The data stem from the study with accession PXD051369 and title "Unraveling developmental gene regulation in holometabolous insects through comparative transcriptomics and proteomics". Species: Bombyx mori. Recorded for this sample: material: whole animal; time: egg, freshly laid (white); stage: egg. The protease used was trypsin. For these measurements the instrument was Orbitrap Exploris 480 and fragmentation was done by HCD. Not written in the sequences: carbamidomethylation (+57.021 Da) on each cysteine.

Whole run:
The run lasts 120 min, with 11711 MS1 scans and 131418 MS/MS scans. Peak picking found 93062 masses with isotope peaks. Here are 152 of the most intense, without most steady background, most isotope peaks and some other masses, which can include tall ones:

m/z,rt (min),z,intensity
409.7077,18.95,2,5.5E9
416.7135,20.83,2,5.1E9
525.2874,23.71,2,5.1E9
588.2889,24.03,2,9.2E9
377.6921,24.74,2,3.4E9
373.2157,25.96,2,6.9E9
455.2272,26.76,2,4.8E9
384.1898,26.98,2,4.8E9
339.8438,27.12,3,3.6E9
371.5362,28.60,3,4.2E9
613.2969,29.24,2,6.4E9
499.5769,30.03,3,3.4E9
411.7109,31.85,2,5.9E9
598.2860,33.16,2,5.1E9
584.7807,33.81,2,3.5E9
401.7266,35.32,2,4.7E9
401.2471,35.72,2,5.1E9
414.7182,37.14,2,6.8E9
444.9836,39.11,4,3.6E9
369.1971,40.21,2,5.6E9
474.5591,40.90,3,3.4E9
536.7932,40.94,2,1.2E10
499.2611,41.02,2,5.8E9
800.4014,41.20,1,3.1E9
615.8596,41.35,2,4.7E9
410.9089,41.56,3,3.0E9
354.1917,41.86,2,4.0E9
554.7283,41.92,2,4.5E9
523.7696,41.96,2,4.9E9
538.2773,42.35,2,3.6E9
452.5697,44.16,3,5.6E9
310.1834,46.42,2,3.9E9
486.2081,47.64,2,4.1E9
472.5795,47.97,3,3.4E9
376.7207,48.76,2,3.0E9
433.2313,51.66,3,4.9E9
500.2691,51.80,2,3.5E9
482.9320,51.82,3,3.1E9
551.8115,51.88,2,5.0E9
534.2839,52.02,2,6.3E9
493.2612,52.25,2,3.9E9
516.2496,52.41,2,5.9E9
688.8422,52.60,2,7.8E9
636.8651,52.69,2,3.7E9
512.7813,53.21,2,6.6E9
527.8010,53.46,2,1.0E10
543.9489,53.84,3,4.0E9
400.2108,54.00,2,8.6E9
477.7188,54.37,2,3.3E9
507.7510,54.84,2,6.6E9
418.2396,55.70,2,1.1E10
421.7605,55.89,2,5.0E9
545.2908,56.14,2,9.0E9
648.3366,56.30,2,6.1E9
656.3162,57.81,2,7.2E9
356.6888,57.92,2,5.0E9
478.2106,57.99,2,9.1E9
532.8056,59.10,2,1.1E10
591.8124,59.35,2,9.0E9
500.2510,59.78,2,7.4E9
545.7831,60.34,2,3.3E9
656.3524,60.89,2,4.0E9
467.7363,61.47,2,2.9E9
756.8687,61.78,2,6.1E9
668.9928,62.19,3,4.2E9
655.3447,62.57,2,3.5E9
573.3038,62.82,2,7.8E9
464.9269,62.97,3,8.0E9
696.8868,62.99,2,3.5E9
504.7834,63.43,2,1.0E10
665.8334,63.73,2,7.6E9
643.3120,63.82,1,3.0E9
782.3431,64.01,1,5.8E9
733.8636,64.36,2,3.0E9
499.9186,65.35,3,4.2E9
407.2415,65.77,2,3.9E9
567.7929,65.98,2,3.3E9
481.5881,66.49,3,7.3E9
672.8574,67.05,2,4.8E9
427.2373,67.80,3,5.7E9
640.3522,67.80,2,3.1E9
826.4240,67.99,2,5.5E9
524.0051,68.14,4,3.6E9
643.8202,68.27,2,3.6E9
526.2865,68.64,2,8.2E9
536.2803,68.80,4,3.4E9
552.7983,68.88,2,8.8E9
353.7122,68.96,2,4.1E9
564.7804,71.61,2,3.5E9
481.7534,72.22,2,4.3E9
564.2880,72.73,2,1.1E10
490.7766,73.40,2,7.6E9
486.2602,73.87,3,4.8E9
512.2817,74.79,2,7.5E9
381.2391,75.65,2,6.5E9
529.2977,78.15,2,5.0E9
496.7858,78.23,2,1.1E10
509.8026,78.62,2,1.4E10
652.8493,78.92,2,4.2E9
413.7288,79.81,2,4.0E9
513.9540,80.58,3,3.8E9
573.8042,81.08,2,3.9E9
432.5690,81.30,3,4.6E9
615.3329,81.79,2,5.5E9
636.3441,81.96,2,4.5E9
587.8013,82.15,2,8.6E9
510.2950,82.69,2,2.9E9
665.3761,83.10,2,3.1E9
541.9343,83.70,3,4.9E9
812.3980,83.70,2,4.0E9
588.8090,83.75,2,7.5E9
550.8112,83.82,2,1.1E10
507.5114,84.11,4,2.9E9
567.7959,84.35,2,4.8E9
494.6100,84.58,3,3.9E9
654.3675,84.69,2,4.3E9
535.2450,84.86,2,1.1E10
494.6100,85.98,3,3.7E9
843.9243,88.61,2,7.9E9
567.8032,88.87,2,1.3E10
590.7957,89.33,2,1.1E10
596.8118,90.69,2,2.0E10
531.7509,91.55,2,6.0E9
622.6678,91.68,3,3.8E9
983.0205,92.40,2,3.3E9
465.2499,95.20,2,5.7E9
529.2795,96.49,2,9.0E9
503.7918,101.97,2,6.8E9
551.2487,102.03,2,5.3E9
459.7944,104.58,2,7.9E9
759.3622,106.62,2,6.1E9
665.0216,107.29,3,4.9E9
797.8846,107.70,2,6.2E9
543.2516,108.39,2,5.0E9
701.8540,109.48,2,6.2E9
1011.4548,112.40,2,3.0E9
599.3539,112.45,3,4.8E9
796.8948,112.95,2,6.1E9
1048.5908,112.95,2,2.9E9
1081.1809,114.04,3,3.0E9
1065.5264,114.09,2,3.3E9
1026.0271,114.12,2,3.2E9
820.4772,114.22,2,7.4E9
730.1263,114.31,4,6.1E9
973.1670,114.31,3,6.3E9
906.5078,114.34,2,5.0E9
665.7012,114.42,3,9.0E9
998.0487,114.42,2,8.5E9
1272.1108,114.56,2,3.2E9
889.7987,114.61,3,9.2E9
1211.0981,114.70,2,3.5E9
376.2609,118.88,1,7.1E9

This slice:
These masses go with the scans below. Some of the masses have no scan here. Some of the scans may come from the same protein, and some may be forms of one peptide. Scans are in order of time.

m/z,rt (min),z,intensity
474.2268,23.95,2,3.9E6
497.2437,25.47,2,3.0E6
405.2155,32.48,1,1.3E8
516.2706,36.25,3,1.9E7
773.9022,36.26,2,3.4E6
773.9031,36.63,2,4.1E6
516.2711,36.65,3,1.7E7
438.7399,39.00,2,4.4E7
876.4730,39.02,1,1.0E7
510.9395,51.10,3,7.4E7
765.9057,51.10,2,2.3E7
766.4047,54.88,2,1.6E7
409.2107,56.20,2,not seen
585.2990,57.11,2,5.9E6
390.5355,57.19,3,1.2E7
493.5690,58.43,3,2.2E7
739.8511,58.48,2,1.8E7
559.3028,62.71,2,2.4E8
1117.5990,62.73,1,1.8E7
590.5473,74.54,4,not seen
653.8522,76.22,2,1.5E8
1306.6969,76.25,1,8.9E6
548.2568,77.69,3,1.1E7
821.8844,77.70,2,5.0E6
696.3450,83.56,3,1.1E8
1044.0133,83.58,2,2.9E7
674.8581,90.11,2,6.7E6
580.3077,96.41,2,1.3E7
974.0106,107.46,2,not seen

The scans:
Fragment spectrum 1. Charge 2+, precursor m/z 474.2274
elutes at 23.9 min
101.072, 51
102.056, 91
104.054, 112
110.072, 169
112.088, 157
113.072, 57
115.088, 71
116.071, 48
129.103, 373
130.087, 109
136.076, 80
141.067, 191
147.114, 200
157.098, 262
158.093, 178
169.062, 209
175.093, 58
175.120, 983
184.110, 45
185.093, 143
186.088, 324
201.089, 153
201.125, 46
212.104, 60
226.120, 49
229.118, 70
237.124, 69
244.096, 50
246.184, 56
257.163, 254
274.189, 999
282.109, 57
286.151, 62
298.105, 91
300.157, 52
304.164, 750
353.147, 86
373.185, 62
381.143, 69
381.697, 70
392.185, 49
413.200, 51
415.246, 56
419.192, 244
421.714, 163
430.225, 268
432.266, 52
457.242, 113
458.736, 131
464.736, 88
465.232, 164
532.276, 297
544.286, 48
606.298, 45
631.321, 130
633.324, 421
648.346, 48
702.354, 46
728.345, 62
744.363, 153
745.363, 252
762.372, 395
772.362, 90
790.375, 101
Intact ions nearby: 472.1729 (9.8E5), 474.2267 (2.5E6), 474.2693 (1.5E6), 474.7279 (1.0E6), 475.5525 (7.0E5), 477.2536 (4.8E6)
Peak annotations: 175.120 (y1) | 304.164 (y2) | 419.192 (y3) | 532.276 (y4) | 633.324 (y5) | 762.372 (y6) | 186.088 (b2) | 286.151 (y2-H2O) | 744.363 (y6-H2O) | 169.062 (b2-NH3) | 298.105 (b3-NH3) | 158.093 (a2) | 102.056 (imm E) | 112.088 (imm R-NH3)
Best match: ANETIDER
Posterior probability: 99%
Could also be: none found
Protein: Cytochrome b-c1 complex subunit Rieske, mitochondrial (100134921, Q1G0W2)

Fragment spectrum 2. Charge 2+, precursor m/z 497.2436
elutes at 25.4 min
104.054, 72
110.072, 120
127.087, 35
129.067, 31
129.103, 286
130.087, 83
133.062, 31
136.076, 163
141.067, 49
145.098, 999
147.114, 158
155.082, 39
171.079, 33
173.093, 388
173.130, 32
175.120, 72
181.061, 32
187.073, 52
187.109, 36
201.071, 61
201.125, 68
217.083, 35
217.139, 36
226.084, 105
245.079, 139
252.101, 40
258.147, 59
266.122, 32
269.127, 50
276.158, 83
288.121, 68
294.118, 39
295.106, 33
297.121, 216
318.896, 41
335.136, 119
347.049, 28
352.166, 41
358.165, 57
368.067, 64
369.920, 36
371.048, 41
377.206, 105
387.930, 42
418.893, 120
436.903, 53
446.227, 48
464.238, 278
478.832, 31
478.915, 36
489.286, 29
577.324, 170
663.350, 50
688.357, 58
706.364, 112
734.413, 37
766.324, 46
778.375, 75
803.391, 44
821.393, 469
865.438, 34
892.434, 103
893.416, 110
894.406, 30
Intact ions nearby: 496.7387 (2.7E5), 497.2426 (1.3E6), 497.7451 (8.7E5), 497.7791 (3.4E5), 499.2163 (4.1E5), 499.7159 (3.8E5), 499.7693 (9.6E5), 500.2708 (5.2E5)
Peak annotations: 147.114 (y1) | 276.158 (y2) | 377.206 (y3) | 464.238 (y4) | 577.324 (y5) | 706.364 (y6) | 821.393 (y7) | 892.434 (y8) | 173.093 (b2) | 288.121 (b3) | 129.103 (y1-H2O) | 130.087 (y1-NH3) | 258.147 (y2-H2O) | 446.227 (y4-H2O) | 688.357 (y6-H2O) | 155.082 (b2-H2O) | 145.098 (a2) | 173.130 (internal IS-CO) | 187.073 (internal AD) | 201.125 (internal IS) | 217.083 (internal DE-CO) | 245.079 (internal DE) | 358.165 (internal DEI)
Best match: TADEISTEK
Posterior probability: 99%
Could also be: none found
Protein: Cytochrome b-c1 complex subunit Rieske, mitochondrial (100134921, Q1G0W2)

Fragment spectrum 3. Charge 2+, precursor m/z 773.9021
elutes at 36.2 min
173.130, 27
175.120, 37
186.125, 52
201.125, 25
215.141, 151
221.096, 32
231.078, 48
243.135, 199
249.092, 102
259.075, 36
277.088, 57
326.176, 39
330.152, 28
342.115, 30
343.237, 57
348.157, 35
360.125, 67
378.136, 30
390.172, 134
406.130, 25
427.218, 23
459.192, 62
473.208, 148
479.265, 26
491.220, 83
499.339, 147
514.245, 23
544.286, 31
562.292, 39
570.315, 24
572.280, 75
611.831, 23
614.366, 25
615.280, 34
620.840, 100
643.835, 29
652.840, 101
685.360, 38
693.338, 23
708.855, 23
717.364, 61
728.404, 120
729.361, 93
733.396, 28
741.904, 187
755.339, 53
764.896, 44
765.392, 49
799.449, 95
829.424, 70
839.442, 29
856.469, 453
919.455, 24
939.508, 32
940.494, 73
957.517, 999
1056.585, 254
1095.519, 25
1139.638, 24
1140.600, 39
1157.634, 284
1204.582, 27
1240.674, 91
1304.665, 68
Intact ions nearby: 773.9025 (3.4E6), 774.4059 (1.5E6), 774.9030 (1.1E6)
Peak annotations: 343.237 (y3) | 499.339 (y4) | 614.366 (y5) | 728.404 (y6) | 799.449 (y7) | 856.469 (y8) | 957.517 (y9) | 479.265 (y9++) | 1056.585 (y10) | 1157.634 (y11) | 1304.665 (y12) | 652.840 (y12++) | 717.364 (y13++) | 243.135 (b2) | 390.172 (b3) | 491.220 (b4) | 839.442 (y8-NH3) | 939.508 (y9-H2O) | 940.494 (y9-NH3) | 1140.600 (y11-NH3) | 570.315 (y11-H2O++) | 1240.674 (y12-CH4SO) | 620.840 (y12-CH4SO++) | 643.835 (y12-H2O++) | 685.360 (y13-CH4SO++) | 326.176 (b3-CH4SO) | 473.208 (b4-H2O) | 572.280 (b5-H2O) | 215.141 (a2) | 741.904 (p-CH4SO++) | 764.896 (p-H2O++) | 765.392 (p-NH3++) | 173.130 (internal TV-CO) | 201.125 (internal TV) | 221.096 (internal M[+15.9949]T-CO) | 249.092 (internal M[+15.9949]T) | 259.075 (internal EM[+15.9949]-H2O) | 277.088 (internal EM[+15.9949]) | 360.125 (internal EM[+15.9949]T-H2O) | 378.136 (internal EM[+15.9949]T)
Best match: IEM[+15.9949]TVTGANDRPVK
Posterior probability: 99%
Could also be: none found
Protein: Peptidyl-prolyl cis-trans isomerase (733019, Q1HPL6)

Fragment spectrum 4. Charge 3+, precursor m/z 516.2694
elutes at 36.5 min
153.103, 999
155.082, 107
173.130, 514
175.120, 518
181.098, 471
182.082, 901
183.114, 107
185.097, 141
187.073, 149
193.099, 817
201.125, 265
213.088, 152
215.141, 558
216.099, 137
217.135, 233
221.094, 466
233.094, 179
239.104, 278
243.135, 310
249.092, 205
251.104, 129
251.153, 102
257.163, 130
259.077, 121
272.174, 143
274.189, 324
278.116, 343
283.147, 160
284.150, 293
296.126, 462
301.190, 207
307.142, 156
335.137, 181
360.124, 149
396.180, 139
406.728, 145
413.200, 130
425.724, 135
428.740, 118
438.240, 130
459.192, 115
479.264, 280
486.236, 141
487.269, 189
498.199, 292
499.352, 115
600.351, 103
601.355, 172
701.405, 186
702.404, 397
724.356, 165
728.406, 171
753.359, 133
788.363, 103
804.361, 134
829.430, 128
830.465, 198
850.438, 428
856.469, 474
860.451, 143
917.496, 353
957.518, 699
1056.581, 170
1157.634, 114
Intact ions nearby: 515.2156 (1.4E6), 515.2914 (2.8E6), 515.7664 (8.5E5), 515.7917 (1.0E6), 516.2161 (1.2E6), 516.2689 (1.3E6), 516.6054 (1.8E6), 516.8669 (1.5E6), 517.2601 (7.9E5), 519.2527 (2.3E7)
The same neutral mass as scan 3, in a different charge state and at about the same time. The peaks in common include scan 3's b2, y6, y8, y9, y9++, y10 and y11.
Peak annotations: 728.406 (y6) | 856.469 (y8) | 428.740 (y8++) | 957.518 (y9) | 479.264 (y9++) | 1056.581 (y10) | 1157.634 (y11) | 243.135 (b2) | 215.141 (a2)
Best match: IEM[+15.9949]TVTGANDRPVK
Posterior probability: 90%
Could also be: none found
Protein: Peptidyl-prolyl cis-trans isomerase (733019, Q1HPL6)

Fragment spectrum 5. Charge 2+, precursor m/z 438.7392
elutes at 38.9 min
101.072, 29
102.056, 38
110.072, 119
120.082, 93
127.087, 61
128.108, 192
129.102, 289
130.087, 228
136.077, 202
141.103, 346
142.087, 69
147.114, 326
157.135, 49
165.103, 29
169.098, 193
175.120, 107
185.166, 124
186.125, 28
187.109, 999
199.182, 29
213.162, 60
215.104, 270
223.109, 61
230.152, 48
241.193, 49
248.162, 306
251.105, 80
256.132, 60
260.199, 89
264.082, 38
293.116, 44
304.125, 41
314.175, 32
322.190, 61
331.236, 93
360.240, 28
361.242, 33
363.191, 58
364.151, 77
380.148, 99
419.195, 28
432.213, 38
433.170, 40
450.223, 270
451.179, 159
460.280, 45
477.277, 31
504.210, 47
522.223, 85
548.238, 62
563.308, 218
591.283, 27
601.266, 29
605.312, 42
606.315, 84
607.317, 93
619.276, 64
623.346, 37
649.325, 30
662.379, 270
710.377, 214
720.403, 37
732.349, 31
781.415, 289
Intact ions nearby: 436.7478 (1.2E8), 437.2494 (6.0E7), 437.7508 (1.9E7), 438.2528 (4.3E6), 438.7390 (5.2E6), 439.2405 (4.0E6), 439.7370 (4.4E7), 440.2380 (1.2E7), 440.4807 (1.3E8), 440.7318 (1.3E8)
Peak annotations: 147.114 (y1) | 248.162 (y2) | 363.191 (y3) | 450.223 (y4) | 563.308 (y5) | 662.379 (y6) | 215.104 (b2) | 314.175 (b3) | 129.102 (y1-H2O) | 130.087 (y1-NH3) | 230.152 (y2-H2O) | 432.213 (y4-H2O) | 187.109 (a2) | 185.166 (internal VI-CO) | 213.162 (internal VI)
Best match: DVVISDTK
Posterior probability: 99%
Could also be: none found
Protein: Peptidyl-prolyl cis-trans isomerase (733019, Q1HPL6)

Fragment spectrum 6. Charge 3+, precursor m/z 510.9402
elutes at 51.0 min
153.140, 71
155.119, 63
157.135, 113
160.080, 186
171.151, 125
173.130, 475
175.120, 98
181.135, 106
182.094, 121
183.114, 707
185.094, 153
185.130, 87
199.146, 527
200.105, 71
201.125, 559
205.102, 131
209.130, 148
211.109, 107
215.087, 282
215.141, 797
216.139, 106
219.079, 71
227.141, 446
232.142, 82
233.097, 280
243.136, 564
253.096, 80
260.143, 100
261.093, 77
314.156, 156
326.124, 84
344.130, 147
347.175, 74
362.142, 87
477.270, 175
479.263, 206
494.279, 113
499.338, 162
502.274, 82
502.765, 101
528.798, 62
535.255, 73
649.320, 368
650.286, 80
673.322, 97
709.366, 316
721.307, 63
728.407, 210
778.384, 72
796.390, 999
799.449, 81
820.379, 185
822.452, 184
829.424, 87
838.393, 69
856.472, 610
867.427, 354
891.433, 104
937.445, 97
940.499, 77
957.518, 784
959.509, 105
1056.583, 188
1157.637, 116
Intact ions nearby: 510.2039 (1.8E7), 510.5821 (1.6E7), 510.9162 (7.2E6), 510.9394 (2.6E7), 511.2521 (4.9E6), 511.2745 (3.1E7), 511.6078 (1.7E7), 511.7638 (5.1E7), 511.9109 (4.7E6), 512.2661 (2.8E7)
Relative to scan 4, this peptide measures about 15.99 Da lighter. Shared peaks include scan 4's b2, y6, y8, y9, y9++, y10 and y11.
Peak annotations: 499.338 (y4) | 728.407 (y6) | 799.449 (y7) | 856.472 (y8) | 957.518 (y9) | 479.263 (y9++) | 1056.583 (y10) | 528.798 (y10++) | 1157.637 (y11) | 709.366 (y13++) | 243.136 (b2) | 940.499 (y9-NH3) | 215.141 (a2) | 344.130 (internal EMT-H2O) | 362.142 (internal EMT)
Best match: IEMTVTGANDRPVK
Posterior probability: 99%
Could also be: none found
Protein: Peptidyl-prolyl cis-trans isomerase (733019, Q1HPL6)

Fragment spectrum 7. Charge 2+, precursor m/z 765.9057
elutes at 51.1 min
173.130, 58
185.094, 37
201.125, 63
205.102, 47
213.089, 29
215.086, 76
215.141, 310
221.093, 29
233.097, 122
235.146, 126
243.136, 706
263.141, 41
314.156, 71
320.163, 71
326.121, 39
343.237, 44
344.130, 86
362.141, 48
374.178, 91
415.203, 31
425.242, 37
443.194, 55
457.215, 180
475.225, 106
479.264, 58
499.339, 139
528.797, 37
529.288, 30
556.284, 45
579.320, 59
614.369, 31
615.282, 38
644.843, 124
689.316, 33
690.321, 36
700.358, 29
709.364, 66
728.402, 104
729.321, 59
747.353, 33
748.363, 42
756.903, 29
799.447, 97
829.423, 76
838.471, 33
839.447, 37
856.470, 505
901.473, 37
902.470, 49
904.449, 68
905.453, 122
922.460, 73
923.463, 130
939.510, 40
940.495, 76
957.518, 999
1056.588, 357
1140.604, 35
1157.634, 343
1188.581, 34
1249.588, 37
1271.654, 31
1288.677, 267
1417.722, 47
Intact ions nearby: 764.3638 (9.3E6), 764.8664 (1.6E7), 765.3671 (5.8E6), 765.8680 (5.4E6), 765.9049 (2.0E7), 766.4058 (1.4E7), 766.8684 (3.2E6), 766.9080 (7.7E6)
Same neutral mass as scan 6, at another charge and at about the same time. Recurring here: scan 6's y7, y8, y9, y9++, y10, y10++, y11 and y13++.
Peak annotations: 343.237 (y3) | 499.339 (y4) | 614.369 (y5) | 799.447 (y7) | 856.470 (y8) | 957.518 (y9) | 479.264 (y9++) | 1056.588 (y10) | 528.797 (y10++) | 1157.634 (y11) | 579.320 (y11++) | 1288.677 (y12) | 644.843 (y12++) | 1417.722 (y13) | 709.364 (y13++) | 243.136 (b2) | 374.178 (b3) | 475.225 (b4) | 1188.581 (b11) | 839.447 (y8-NH3) | 939.510 (y9-H2O) | 940.495 (y9-NH3) | 1140.604 (y11-NH3) | 1271.654 (y12-NH3) | 700.358 (y13-H2O++) | 457.215 (b4-H2O) | 556.284 (b5-H2O) | 215.141 (a2) | 756.903 (p-H2O++) | 173.130 (internal TV-CO) | 201.125 (internal TV) | 205.102 (internal MT-CO) | 215.086 (internal MT-H2O) | 233.097 (internal MT) | 344.130 (internal EMT-H2O) | 362.141 (internal EMT)
Best match: IEMTVTGANDRPVK
Posterior probability: 99%
Could also be: none found
Protein: Peptidyl-prolyl cis-trans isomerase (733019, Q1HPL6)

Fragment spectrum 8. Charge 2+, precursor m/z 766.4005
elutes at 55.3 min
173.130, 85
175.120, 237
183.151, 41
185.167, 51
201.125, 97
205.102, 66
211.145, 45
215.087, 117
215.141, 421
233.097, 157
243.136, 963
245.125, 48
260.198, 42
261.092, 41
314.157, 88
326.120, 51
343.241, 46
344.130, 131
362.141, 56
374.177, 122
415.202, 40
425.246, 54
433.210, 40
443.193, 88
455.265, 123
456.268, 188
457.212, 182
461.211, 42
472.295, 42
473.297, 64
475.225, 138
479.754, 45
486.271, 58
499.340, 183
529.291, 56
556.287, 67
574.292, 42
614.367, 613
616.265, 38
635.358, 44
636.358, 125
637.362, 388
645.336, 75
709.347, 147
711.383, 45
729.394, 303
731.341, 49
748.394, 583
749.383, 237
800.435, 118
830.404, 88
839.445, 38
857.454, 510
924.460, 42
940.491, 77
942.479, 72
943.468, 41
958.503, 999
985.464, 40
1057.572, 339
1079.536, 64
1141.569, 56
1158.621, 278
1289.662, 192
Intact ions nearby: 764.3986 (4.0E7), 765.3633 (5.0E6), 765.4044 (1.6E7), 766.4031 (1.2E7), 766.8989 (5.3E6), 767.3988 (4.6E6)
Relative to scan 6, the neutral mass is about 0.99 Da heavier. Recurring here: scan 6's b2 and y4. Moved by the same mass, divided by the ion's charge: that scan's y6 to 729.394, y7 to 800.435, y8 to 857.454, y9 to 958.503, y9++ to 479.754.
Peak annotations: 343.241 (y3) | 499.340 (y4) | 614.367 (y5) | 729.394 (y6) | 800.435 (y7) | 857.454 (y8) | 958.503 (y9) | 479.754 (y9++) | 1057.572 (y10) | 529.291 (y10++) | 1158.621 (y11) | 1289.662 (y12) | 645.336 (y12++) | 243.136 (b2) | 374.177 (b3) | 475.225 (b4) | 574.292 (b5) | 711.383 (y6-H2O) | 839.445 (y8-H2O) | 940.491 (y9-H2O) | 457.212 (b4-H2O) | 556.287 (b5-H2O) | 215.141 (a2) | 173.130 (internal TV-CO) | 201.125 (internal TV) | 205.102 (internal MT-CO) | 215.087 (internal MT-H2O) | 233.097 (internal MT) | 261.092 (internal EM) | 344.130 (internal EMT-H2O) | 362.141 (internal EMT) | 461.211 (internal EMTV)
Best match: IEMTVTGAN[+0.9840]DRPVK
Posterior probability: 99%
Could also be: none found
Protein: Peptidyl-prolyl cis-trans isomerase (733019, Q1HPL6)

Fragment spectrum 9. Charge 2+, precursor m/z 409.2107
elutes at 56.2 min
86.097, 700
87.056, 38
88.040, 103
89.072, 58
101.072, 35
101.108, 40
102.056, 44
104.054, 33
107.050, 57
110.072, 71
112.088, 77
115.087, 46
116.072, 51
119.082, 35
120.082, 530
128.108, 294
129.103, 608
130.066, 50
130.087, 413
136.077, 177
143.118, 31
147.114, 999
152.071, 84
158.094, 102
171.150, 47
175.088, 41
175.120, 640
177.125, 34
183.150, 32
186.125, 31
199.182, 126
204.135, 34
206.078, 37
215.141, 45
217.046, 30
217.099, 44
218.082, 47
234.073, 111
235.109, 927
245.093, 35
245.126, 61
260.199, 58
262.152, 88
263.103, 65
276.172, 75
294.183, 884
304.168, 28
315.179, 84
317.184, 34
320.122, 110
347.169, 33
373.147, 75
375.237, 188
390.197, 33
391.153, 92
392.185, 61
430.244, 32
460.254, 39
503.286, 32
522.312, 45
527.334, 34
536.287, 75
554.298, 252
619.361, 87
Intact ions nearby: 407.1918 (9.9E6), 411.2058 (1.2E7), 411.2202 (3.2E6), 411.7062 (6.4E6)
Peak annotations: none
Best match: no peptide assigned

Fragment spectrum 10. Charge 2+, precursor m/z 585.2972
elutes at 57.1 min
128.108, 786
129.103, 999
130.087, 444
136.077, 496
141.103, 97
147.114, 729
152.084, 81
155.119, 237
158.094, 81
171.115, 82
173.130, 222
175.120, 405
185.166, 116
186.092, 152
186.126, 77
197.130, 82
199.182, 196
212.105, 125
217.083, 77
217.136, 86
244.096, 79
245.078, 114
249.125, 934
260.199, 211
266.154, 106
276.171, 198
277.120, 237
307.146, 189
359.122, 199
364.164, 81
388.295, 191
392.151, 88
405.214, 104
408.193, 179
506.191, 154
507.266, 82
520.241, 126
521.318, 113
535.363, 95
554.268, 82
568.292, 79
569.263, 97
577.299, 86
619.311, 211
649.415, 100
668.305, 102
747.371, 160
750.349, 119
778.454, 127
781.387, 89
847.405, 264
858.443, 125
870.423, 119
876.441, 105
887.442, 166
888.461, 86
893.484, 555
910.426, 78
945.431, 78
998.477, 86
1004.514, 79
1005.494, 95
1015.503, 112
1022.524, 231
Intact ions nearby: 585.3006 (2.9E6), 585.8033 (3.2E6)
Peak annotations: 147.114 (y1) | 260.199 (y2) | 388.295 (y3) | 535.363 (y4) | 649.415 (y5) | 778.454 (y6) | 893.484 (y7) | 1022.524 (y8) | 277.120 (b2) | 392.151 (b3) | 129.103 (y1-H2O) | 130.087 (y1-NH3) | 1004.514 (y8-H2O) | 1005.494 (y8-NH3) | 249.125 (a2) | 359.122 (internal DEN) | 506.191 (internal DENF)
Best match: FEDENFKLK
Posterior probability: 99%
Could also be: none found
Protein: Peptidyl-prolyl cis-trans isomerase (733019, Q1HPL6)

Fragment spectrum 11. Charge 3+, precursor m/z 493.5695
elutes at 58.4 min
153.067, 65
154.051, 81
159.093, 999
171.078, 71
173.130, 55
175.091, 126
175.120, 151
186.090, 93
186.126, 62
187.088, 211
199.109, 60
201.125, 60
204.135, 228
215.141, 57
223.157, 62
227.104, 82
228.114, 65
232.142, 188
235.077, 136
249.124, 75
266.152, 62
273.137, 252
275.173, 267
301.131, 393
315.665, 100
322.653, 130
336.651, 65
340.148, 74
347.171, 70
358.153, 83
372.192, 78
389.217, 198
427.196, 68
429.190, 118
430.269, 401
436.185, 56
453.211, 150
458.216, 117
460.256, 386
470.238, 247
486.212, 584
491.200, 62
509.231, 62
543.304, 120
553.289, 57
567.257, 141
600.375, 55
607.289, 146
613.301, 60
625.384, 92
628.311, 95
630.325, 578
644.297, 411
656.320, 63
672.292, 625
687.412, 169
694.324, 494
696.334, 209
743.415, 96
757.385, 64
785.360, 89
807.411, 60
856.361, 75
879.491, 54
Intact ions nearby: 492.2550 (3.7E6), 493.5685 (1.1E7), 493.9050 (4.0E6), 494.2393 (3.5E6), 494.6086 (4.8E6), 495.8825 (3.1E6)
Peak annotations: 204.135 (y2) | 275.173 (y3) | 389.217 (y4) | 460.256 (y5) | 607.289 (y6) | 694.324 (y7) | 807.411 (y8) | 301.131 (b2) | 358.153 (b3) | 429.190 (b4) | 486.212 (b5) | 672.292 (b6) | 336.651 (b6++) | 186.126 (y2-H2O) | 372.192 (y4-NH3) | 630.325 (y7-CH4SO) | 273.137 (a2) | 458.216 (a5) | 644.297 (a6) | 173.130 (internal LS-CO) | 186.090 (internal AN) | 201.125 (internal LS) | 235.077 (internal SM[+15.9949]) | 159.093 (imm W)
Best match: HYGAGWLSM[+15.9949]ANAGK
Posterior probability: 99%
Could also be: none found
Protein: Peptidyl-prolyl cis-trans isomerase (733019, Q1HPL6)

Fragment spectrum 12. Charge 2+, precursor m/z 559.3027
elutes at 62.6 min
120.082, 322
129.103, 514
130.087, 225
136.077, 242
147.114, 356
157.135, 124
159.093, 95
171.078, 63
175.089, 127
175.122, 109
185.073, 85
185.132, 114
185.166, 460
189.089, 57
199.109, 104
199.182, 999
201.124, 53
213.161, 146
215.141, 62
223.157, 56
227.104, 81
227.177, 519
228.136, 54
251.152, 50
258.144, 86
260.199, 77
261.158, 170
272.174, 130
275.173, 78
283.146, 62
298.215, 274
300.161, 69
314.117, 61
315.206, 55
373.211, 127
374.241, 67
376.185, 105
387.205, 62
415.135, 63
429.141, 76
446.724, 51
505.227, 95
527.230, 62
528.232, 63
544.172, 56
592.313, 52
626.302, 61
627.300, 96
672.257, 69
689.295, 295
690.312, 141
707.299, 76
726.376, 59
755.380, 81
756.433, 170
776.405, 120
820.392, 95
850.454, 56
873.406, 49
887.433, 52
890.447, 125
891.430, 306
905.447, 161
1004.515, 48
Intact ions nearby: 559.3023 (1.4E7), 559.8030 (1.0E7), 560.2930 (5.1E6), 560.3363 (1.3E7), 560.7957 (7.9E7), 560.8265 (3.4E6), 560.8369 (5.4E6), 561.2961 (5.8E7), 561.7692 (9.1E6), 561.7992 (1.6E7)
Peak annotations: 147.114 (y1) | 275.173 (y2) | 374.241 (y3) | 776.405 (y7) | 905.447 (y8) | 213.161 (b2) | 129.103 (y1-H2O) | 130.087 (y1-NH3) | 258.144 (y2-NH3) | 887.433 (y8-H2O) | 185.166 (a2)
Best match: VLEGMDVVQK
Posterior probability: 99%
Could also be: none found
Protein: Peptidyl-prolyl cis-trans isomerase (733019, Q1HPL6)

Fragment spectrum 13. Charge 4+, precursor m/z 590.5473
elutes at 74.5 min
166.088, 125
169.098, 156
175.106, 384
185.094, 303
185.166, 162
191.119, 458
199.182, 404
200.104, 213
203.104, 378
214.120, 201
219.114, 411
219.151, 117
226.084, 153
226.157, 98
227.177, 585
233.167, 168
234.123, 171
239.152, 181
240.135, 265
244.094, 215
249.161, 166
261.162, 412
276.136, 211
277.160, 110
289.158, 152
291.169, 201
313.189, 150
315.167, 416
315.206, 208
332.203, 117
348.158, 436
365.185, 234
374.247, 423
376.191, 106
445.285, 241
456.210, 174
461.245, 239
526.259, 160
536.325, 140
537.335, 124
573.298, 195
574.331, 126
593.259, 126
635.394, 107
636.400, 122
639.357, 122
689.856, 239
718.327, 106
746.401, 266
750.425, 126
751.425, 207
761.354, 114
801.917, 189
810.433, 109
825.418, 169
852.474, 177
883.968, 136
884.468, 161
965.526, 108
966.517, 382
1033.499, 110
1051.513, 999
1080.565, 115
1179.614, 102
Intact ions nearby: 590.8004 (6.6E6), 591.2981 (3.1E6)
Peak annotations: 291.169 (y3) | 639.357 (y6) | 825.418 (y8) | 1051.513 (y10) | 526.259 (y10++) | 1179.614 (y11) | 689.856 (y13++) | 746.401 (y14++) | 810.433 (y15++) | 883.968 (y16++) | 203.104 (b2) | 593.259 (b5) | 376.191 (y7-NH3++) | 1033.499 (y10-H2O) | 801.917 (y15-NH3++) | 185.094 (b2-H2O) | 175.106 (a2) | 226.084 (internal GEG-H2O) | 244.094 (internal GEG) | 313.189 (internal QLA) | 884.468 (y16++ isotope)
Best match: TTENFFQLAQKPEGEGYKGSK
Posterior probability: 99%
Could also be: none found
Protein: Peptidyl-prolyl cis-trans isomerase (733019, Q1HPL6)

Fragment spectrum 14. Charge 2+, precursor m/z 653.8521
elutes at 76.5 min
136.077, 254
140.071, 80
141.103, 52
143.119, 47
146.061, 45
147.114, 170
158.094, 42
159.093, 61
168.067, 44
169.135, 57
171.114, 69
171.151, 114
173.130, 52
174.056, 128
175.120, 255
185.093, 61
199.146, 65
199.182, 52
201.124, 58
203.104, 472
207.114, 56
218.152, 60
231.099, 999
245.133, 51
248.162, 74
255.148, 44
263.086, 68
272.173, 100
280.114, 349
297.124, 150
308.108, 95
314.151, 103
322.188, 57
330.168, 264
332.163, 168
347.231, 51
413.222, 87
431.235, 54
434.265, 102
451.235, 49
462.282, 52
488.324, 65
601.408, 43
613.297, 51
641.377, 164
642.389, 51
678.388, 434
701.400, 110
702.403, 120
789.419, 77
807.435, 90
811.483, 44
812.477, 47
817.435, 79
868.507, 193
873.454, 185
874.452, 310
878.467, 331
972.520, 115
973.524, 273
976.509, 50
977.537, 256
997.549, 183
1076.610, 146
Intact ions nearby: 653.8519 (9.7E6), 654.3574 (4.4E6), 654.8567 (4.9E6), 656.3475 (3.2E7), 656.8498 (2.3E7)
Peak annotations: 147.114 (y1) | 248.162 (y2) | 347.231 (y3) | 434.265 (y4) | 678.388 (y6) | 807.435 (y7) | 878.467 (y8) | 977.537 (y9) | 1076.610 (y10) | 231.099 (b2) | 330.168 (b3) | 789.419 (y7-H2O) | 203.104 (a2) | 143.119 (internal VA-CO) | 171.114 (internal VA) | 171.151 (internal VV-CO) | 173.130 (internal VT-CO) | 199.146 (internal VV) | 201.124 (internal VT) | 245.133 (internal PF) | 314.151 (internal PFS-H2O) | 332.163 (internal PFS) | 431.235 (internal PFSV)
Best match: TEVVAEPFSVTK
Posterior probability: 99%
Could also be: none found
Protein: Peptidyl-prolyl cis-trans isomerase (733019, Q1HPL6)

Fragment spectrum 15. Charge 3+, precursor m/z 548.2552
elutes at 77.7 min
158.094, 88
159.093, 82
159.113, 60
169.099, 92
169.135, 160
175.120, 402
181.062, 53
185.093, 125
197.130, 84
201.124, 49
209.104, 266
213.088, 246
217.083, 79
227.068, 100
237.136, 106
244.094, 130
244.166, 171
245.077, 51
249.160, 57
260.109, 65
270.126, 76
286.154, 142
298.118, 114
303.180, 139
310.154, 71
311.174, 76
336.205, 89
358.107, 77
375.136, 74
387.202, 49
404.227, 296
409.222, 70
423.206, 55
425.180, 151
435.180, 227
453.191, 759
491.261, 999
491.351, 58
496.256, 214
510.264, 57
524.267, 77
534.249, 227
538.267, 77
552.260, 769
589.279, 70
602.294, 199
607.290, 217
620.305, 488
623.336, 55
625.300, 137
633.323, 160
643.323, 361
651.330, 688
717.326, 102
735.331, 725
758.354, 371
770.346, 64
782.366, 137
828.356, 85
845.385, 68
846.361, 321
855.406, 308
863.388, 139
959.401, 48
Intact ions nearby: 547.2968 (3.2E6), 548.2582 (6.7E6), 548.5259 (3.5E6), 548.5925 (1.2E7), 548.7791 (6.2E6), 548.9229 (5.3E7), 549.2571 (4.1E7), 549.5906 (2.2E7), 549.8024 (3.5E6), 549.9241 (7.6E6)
Peak annotations: 175.120 (y1) | 409.222 (y3) | 496.256 (y4) | 643.323 (y5) | 758.354 (y6) | 855.406 (y7) | 209.104 (b2) | 310.154 (b3) | 425.180 (b4) | 538.267 (b5) | 625.300 (b6) | 158.094 (y1-NH3) | 607.290 (b6-H2O) | 770.346 (b7-H2O)
Best match: AHTDISYPDFSAYR
Posterior probability: 99%
Could also be: none found
Protein: Cytochrome b-c1 complex subunit Rieske, mitochondrial (100134921, Q1G0W2)

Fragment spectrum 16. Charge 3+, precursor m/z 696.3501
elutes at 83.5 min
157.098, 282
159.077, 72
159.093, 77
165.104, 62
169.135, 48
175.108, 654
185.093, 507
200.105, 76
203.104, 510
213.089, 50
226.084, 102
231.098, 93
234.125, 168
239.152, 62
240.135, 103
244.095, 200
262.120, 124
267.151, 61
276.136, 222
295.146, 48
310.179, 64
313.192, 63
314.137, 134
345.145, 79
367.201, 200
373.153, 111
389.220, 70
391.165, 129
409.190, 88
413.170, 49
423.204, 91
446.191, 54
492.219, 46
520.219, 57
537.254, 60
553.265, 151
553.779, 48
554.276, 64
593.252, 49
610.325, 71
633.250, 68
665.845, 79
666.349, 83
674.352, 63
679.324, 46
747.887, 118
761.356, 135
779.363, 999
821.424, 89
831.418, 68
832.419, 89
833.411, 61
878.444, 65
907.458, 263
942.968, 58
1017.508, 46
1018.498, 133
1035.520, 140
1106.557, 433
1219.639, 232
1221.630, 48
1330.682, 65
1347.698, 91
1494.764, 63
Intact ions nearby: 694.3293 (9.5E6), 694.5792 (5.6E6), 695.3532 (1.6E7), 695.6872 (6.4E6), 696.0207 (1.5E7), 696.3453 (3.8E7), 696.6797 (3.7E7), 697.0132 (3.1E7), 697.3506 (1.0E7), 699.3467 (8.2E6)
Against scan 13, the neutral mass is about 272.13 Da lighter. Recurring here: that scan's b2. Shifted by that mass, divided by the ion's charge: scan 13's y13++ to 553.779 (y10++ here), y14++ to 610.325 (y11++ here), y15++ to 674.352 (y12++ here), y16++ to 747.887 (y13++ here).
Peak annotations: 310.179 (y2) | 367.201 (y3) | 553.265 (y5) | 779.363 (y7) | 907.458 (y8) | 1035.520 (y9) | 1106.557 (y10) | 553.779 (y10++) | 1219.639 (y11) | 610.325 (y11++) | 1347.698 (y12) | 674.352 (y12++) | 1494.764 (y13) | 747.887 (y13++) | 821.424 (y14++) | 878.444 (y15++) | 942.968 (y16++) | 203.104 (b2) | 446.191 (b4) | 761.356 (y7-H2O) | 1017.508 (y9-H2O) | 1018.498 (y9-NH3) | 1330.682 (y12-NH3) | 665.845 (y12-NH3++) | 185.093 (b2-H2O) | 314.137 (b3-H2O) | 175.108 (a2) | 200.105 (internal AQ) | 213.089 (internal TE-H2O) | 226.084 (internal EN-H2O) | 231.098 (internal TE) | 234.125 (internal NF-CO) | 244.095 (internal EN) | 262.120 (internal NF) | 267.151 (internal FF-CO) | 276.136 (internal FQ) | 295.146 (internal FF) | 313.192 (internal QLA) | 345.145 (internal TEN) | 373.153 (internal ENF-H2O) | 389.220 (internal FQL) | 391.165 (internal ENF) | 409.190 (internal NFF) | 413.170 (internal PEGE) | 423.204 (internal FFQ) | 554.276 (y10++ isotope) | 666.349 (y12-NH3++ isotope)
Best match: TTENFFQLAQKPEGEGYK
Posterior probability: 90%
Could also be: none found
Protein: Peptidyl-prolyl cis-trans isomerase (733019, Q1HPL6)

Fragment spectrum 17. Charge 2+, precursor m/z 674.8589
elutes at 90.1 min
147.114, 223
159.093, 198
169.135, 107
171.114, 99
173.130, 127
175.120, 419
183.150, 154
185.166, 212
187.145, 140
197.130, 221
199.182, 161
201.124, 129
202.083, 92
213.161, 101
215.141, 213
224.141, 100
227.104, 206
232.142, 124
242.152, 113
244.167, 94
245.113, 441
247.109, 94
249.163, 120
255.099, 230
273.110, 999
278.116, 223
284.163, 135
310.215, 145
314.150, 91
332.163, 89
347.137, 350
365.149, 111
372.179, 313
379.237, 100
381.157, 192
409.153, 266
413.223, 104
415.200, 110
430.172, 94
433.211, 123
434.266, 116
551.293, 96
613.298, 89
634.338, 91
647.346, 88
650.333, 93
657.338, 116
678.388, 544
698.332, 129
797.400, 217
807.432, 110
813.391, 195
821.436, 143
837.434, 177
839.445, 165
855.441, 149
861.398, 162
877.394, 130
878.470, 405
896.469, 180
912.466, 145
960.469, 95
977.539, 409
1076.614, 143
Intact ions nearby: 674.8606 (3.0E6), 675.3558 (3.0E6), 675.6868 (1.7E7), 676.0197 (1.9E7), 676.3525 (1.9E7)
Against scan 14, the neutral mass is about 42.01 Da heavier. The peaks in common include scan 14's y1, y4, y6, y7, y8, y9 and y10. Moved by the same mass: that scan's b2 to 273.110, b3 to 372.179.
Peak annotations: 147.114 (y1) | 434.266 (y4) | 678.388 (y6) | 807.432 (y7) | 878.470 (y8) | 977.539 (y9) | 1076.614 (y10) | 273.110 (b2) | 372.179 (b3) | 255.099 (b2-H2O) | 245.113 (a2) | 314.150 (internal PFS-H2O) | 332.163 (internal PFS)
Best match: [+42.0106]-TEVVAEPFSVTK
Posterior probability: 80%
Could also be: other (confidence 20%)
Protein: Peptidyl-prolyl cis-trans isomerase (733019, Q1HPL6), if the peptide is right

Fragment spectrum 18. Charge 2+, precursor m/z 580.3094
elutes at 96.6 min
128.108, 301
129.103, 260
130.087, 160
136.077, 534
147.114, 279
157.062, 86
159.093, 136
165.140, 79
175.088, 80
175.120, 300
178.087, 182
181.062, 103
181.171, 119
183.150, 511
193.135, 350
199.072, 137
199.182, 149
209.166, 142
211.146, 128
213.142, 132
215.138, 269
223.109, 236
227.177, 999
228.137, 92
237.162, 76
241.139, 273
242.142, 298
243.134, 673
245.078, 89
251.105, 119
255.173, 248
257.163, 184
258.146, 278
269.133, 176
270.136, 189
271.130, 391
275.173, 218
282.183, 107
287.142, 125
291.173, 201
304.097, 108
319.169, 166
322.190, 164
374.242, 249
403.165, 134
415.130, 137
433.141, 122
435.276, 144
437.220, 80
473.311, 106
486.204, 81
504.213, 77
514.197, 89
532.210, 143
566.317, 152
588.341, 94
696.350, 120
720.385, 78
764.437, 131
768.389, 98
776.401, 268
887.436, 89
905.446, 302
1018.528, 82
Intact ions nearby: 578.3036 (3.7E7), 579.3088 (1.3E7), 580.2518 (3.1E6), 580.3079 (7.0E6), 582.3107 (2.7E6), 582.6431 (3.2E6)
Against scan 12, the neutral mass is about 42.01 Da heavier. The peaks in common include that scan's y1, y2, y3, y7 and y8. Shifted by that mass: scan 12's b2 to 255.173.
Peak annotations: 147.114 (y1) | 275.173 (y2) | 374.242 (y3) | 473.311 (y4) | 588.341 (y5) | 776.401 (y7) | 905.446 (y8) | 1018.528 (y9) | 255.173 (b2) | 129.103 (y1-H2O) | 130.087 (y1-NH3) | 257.163 (y2-H2O) | 258.146 (y2-NH3) | 887.436 (y8-H2O) | 237.162 (b2-H2O) | 227.177 (a2) | 304.097 (internal GMD) | 403.165 (internal GMDV) | 433.141 (internal EGMD)
Best match: [+42.0106]-VLEGMDVVQK
Posterior probability: 85%
Could also be: other (confidence 15%)
Protein: Peptidyl-prolyl cis-trans isomerase (733019, Q1HPL6)

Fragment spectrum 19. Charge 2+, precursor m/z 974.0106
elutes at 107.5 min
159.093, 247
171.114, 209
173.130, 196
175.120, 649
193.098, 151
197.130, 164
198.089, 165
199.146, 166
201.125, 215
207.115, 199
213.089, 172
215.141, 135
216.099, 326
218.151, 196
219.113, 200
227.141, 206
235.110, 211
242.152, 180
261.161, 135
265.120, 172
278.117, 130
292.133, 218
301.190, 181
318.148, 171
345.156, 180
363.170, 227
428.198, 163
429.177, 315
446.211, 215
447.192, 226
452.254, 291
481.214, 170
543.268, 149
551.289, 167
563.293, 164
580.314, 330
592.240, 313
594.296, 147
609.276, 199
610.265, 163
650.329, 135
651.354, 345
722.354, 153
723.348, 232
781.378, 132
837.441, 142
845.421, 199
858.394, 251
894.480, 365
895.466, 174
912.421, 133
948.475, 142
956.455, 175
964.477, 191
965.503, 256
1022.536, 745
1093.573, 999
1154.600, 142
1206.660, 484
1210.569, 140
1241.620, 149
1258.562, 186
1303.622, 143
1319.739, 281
Peak annotations: 218.151 (y2) | 452.254 (y4) | 580.314 (y6) | 651.354 (y7) | 894.480 (y10) | 965.503 (y11) | 1022.536 (y12) | 1093.573 (y13) | 1206.660 (y14) | 1319.739 (y15) | 216.099 (b2) | 363.170 (b3) | 201.125 (y2-NH3) | 563.293 (y6-NH3) | 198.089 (b2-H2O) | 345.156 (b3-H2O) | 446.211 (b4-H2O) | 447.192 (b4-NH3) | 609.276 (b5-H2O) | 722.354 (b6-H2O) | 723.348 (b6-NH3) | 964.477 (b9-NH3) | 171.114 (internal VA) | 207.115 (internal SF-CO) | 235.110 (internal SF) | 242.152 (internal IAG) | 265.120 (internal TY) | 292.133 (internal GAY)
Best match: QSFTYLIAGAGSVAGAYAAK via the M+1 peak
Posterior probability: 99%
Could also be: none found
Protein: Cytochrome b-c1 complex subunit Rieske, mitochondrial (100134921, Q1G0W2)

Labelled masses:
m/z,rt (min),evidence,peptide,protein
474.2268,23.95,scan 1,ANETIDER,"Cytochrome b-c1 complex subunit Rieske, mitochondrial (Q1G0W2)"
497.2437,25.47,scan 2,TADEISTEK,"Cytochrome b-c1 complex subunit Rieske, mitochondrial (Q1G0W2)"
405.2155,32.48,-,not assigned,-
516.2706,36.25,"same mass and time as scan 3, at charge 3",IEM[+15.9949]TVTGANDRPVK,Peptidyl-prolyl cis-trans isomerase (Q1HPL6)
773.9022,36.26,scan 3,IEM[+15.9949]TVTGANDRPVK,Peptidyl-prolyl cis-trans isomerase (Q1HPL6)
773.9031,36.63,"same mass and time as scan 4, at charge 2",IEM[+15.9949]TVTGANDRPVK,Peptidyl-prolyl cis-trans isomerase (Q1HPL6)
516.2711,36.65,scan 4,IEM[+15.9949]TVTGANDRPVK,Peptidyl-prolyl cis-trans isomerase (Q1HPL6)
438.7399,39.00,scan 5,DVVISDTK,Peptidyl-prolyl cis-trans isomerase (Q1HPL6)
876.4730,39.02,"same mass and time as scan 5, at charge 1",DVVISDTK,Peptidyl-prolyl cis-trans isomerase (Q1HPL6)
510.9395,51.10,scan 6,IEMTVTGANDRPVK,Peptidyl-prolyl cis-trans isomerase (Q1HPL6)
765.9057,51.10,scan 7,IEMTVTGANDRPVK,Peptidyl-prolyl cis-trans isomerase (Q1HPL6)
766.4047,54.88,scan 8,IEMTVTGAN[+0.9840]DRPVK,Peptidyl-prolyl cis-trans isomerase (Q1HPL6)
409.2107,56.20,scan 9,not assigned,-
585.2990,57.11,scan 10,FEDENFKLK,Peptidyl-prolyl cis-trans isomerase (Q1HPL6)
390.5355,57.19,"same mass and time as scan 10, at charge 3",FEDENFKLK,Peptidyl-prolyl cis-trans isomerase (Q1HPL6)
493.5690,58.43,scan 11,HYGAGWLSM[+15.9949]ANAGK,Peptidyl-prolyl cis-trans isomerase (Q1HPL6)
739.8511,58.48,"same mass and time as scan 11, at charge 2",HYGAGWLSM[+15.9949]ANAGK,Peptidyl-prolyl cis-trans isomerase (Q1HPL6)
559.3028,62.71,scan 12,VLEGMDVVQK,Peptidyl-prolyl cis-trans isomerase (Q1HPL6)
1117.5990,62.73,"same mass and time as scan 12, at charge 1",VLEGMDVVQK,Peptidyl-prolyl cis-trans isomerase (Q1HPL6)
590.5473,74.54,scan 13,TTENFFQLAQKPEGEGYKGSK,Peptidyl-prolyl cis-trans isomerase (Q1HPL6)
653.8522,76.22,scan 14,TEVVAEPFSVTK,Peptidyl-prolyl cis-trans isomerase (Q1HPL6)
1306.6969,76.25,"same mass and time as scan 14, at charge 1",TEVVAEPFSVTK,Peptidyl-prolyl cis-trans isomerase (Q1HPL6)
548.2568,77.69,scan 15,AHTDISYPDFSAYR,"Cytochrome b-c1 complex subunit Rieske, mitochondrial (Q1G0W2)"
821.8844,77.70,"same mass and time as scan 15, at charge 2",AHTDISYPDFSAYR,"Cytochrome b-c1 complex subunit Rieske, mitochondrial (Q1G0W2)"
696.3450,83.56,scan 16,TTENFFQLAQKPEGEGYK,Peptidyl-prolyl cis-trans isomerase (Q1HPL6)
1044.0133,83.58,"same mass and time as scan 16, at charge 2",TTENFFQLAQKPEGEGYK,Peptidyl-prolyl cis-trans isomerase (Q1HPL6)
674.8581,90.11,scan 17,[+42.0106]-TEVVAEPFSVTK (uncertain),"Peptidyl-prolyl cis-trans isomerase (Q1HPL6), if the peptide is right"
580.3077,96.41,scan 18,[+42.0106]-VLEGMDVVQK,Peptidyl-prolyl cis-trans isomerase (Q1HPL6)
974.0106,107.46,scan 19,QSFTYLIAGAGSVAGAYAAK via the M+1 peak,"Cytochrome b-c1 complex subunit Rieske, mitochondrial (Q1G0W2)"

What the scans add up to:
- Scans 1, 2, 15 and 19: 4 peptides of Cytochrome b-c1 complex subunit Rieske, mitochondrial (100134921, Q1G0W2). These scans cover residues 76-89, 100-127 and 177-185 of its 271 residues.
- Scans 3, 4, 5, 6, 7, 8, 10, 11, 12, 13, 14, 16 and 18: 8 peptides of Peptidyl-prolyl cis-trans isomerase (733019, Q1HPL6). These scans cover residues 58-78, 109-131 and 158-201 of its 205 residues. Scan 17 may belong here too.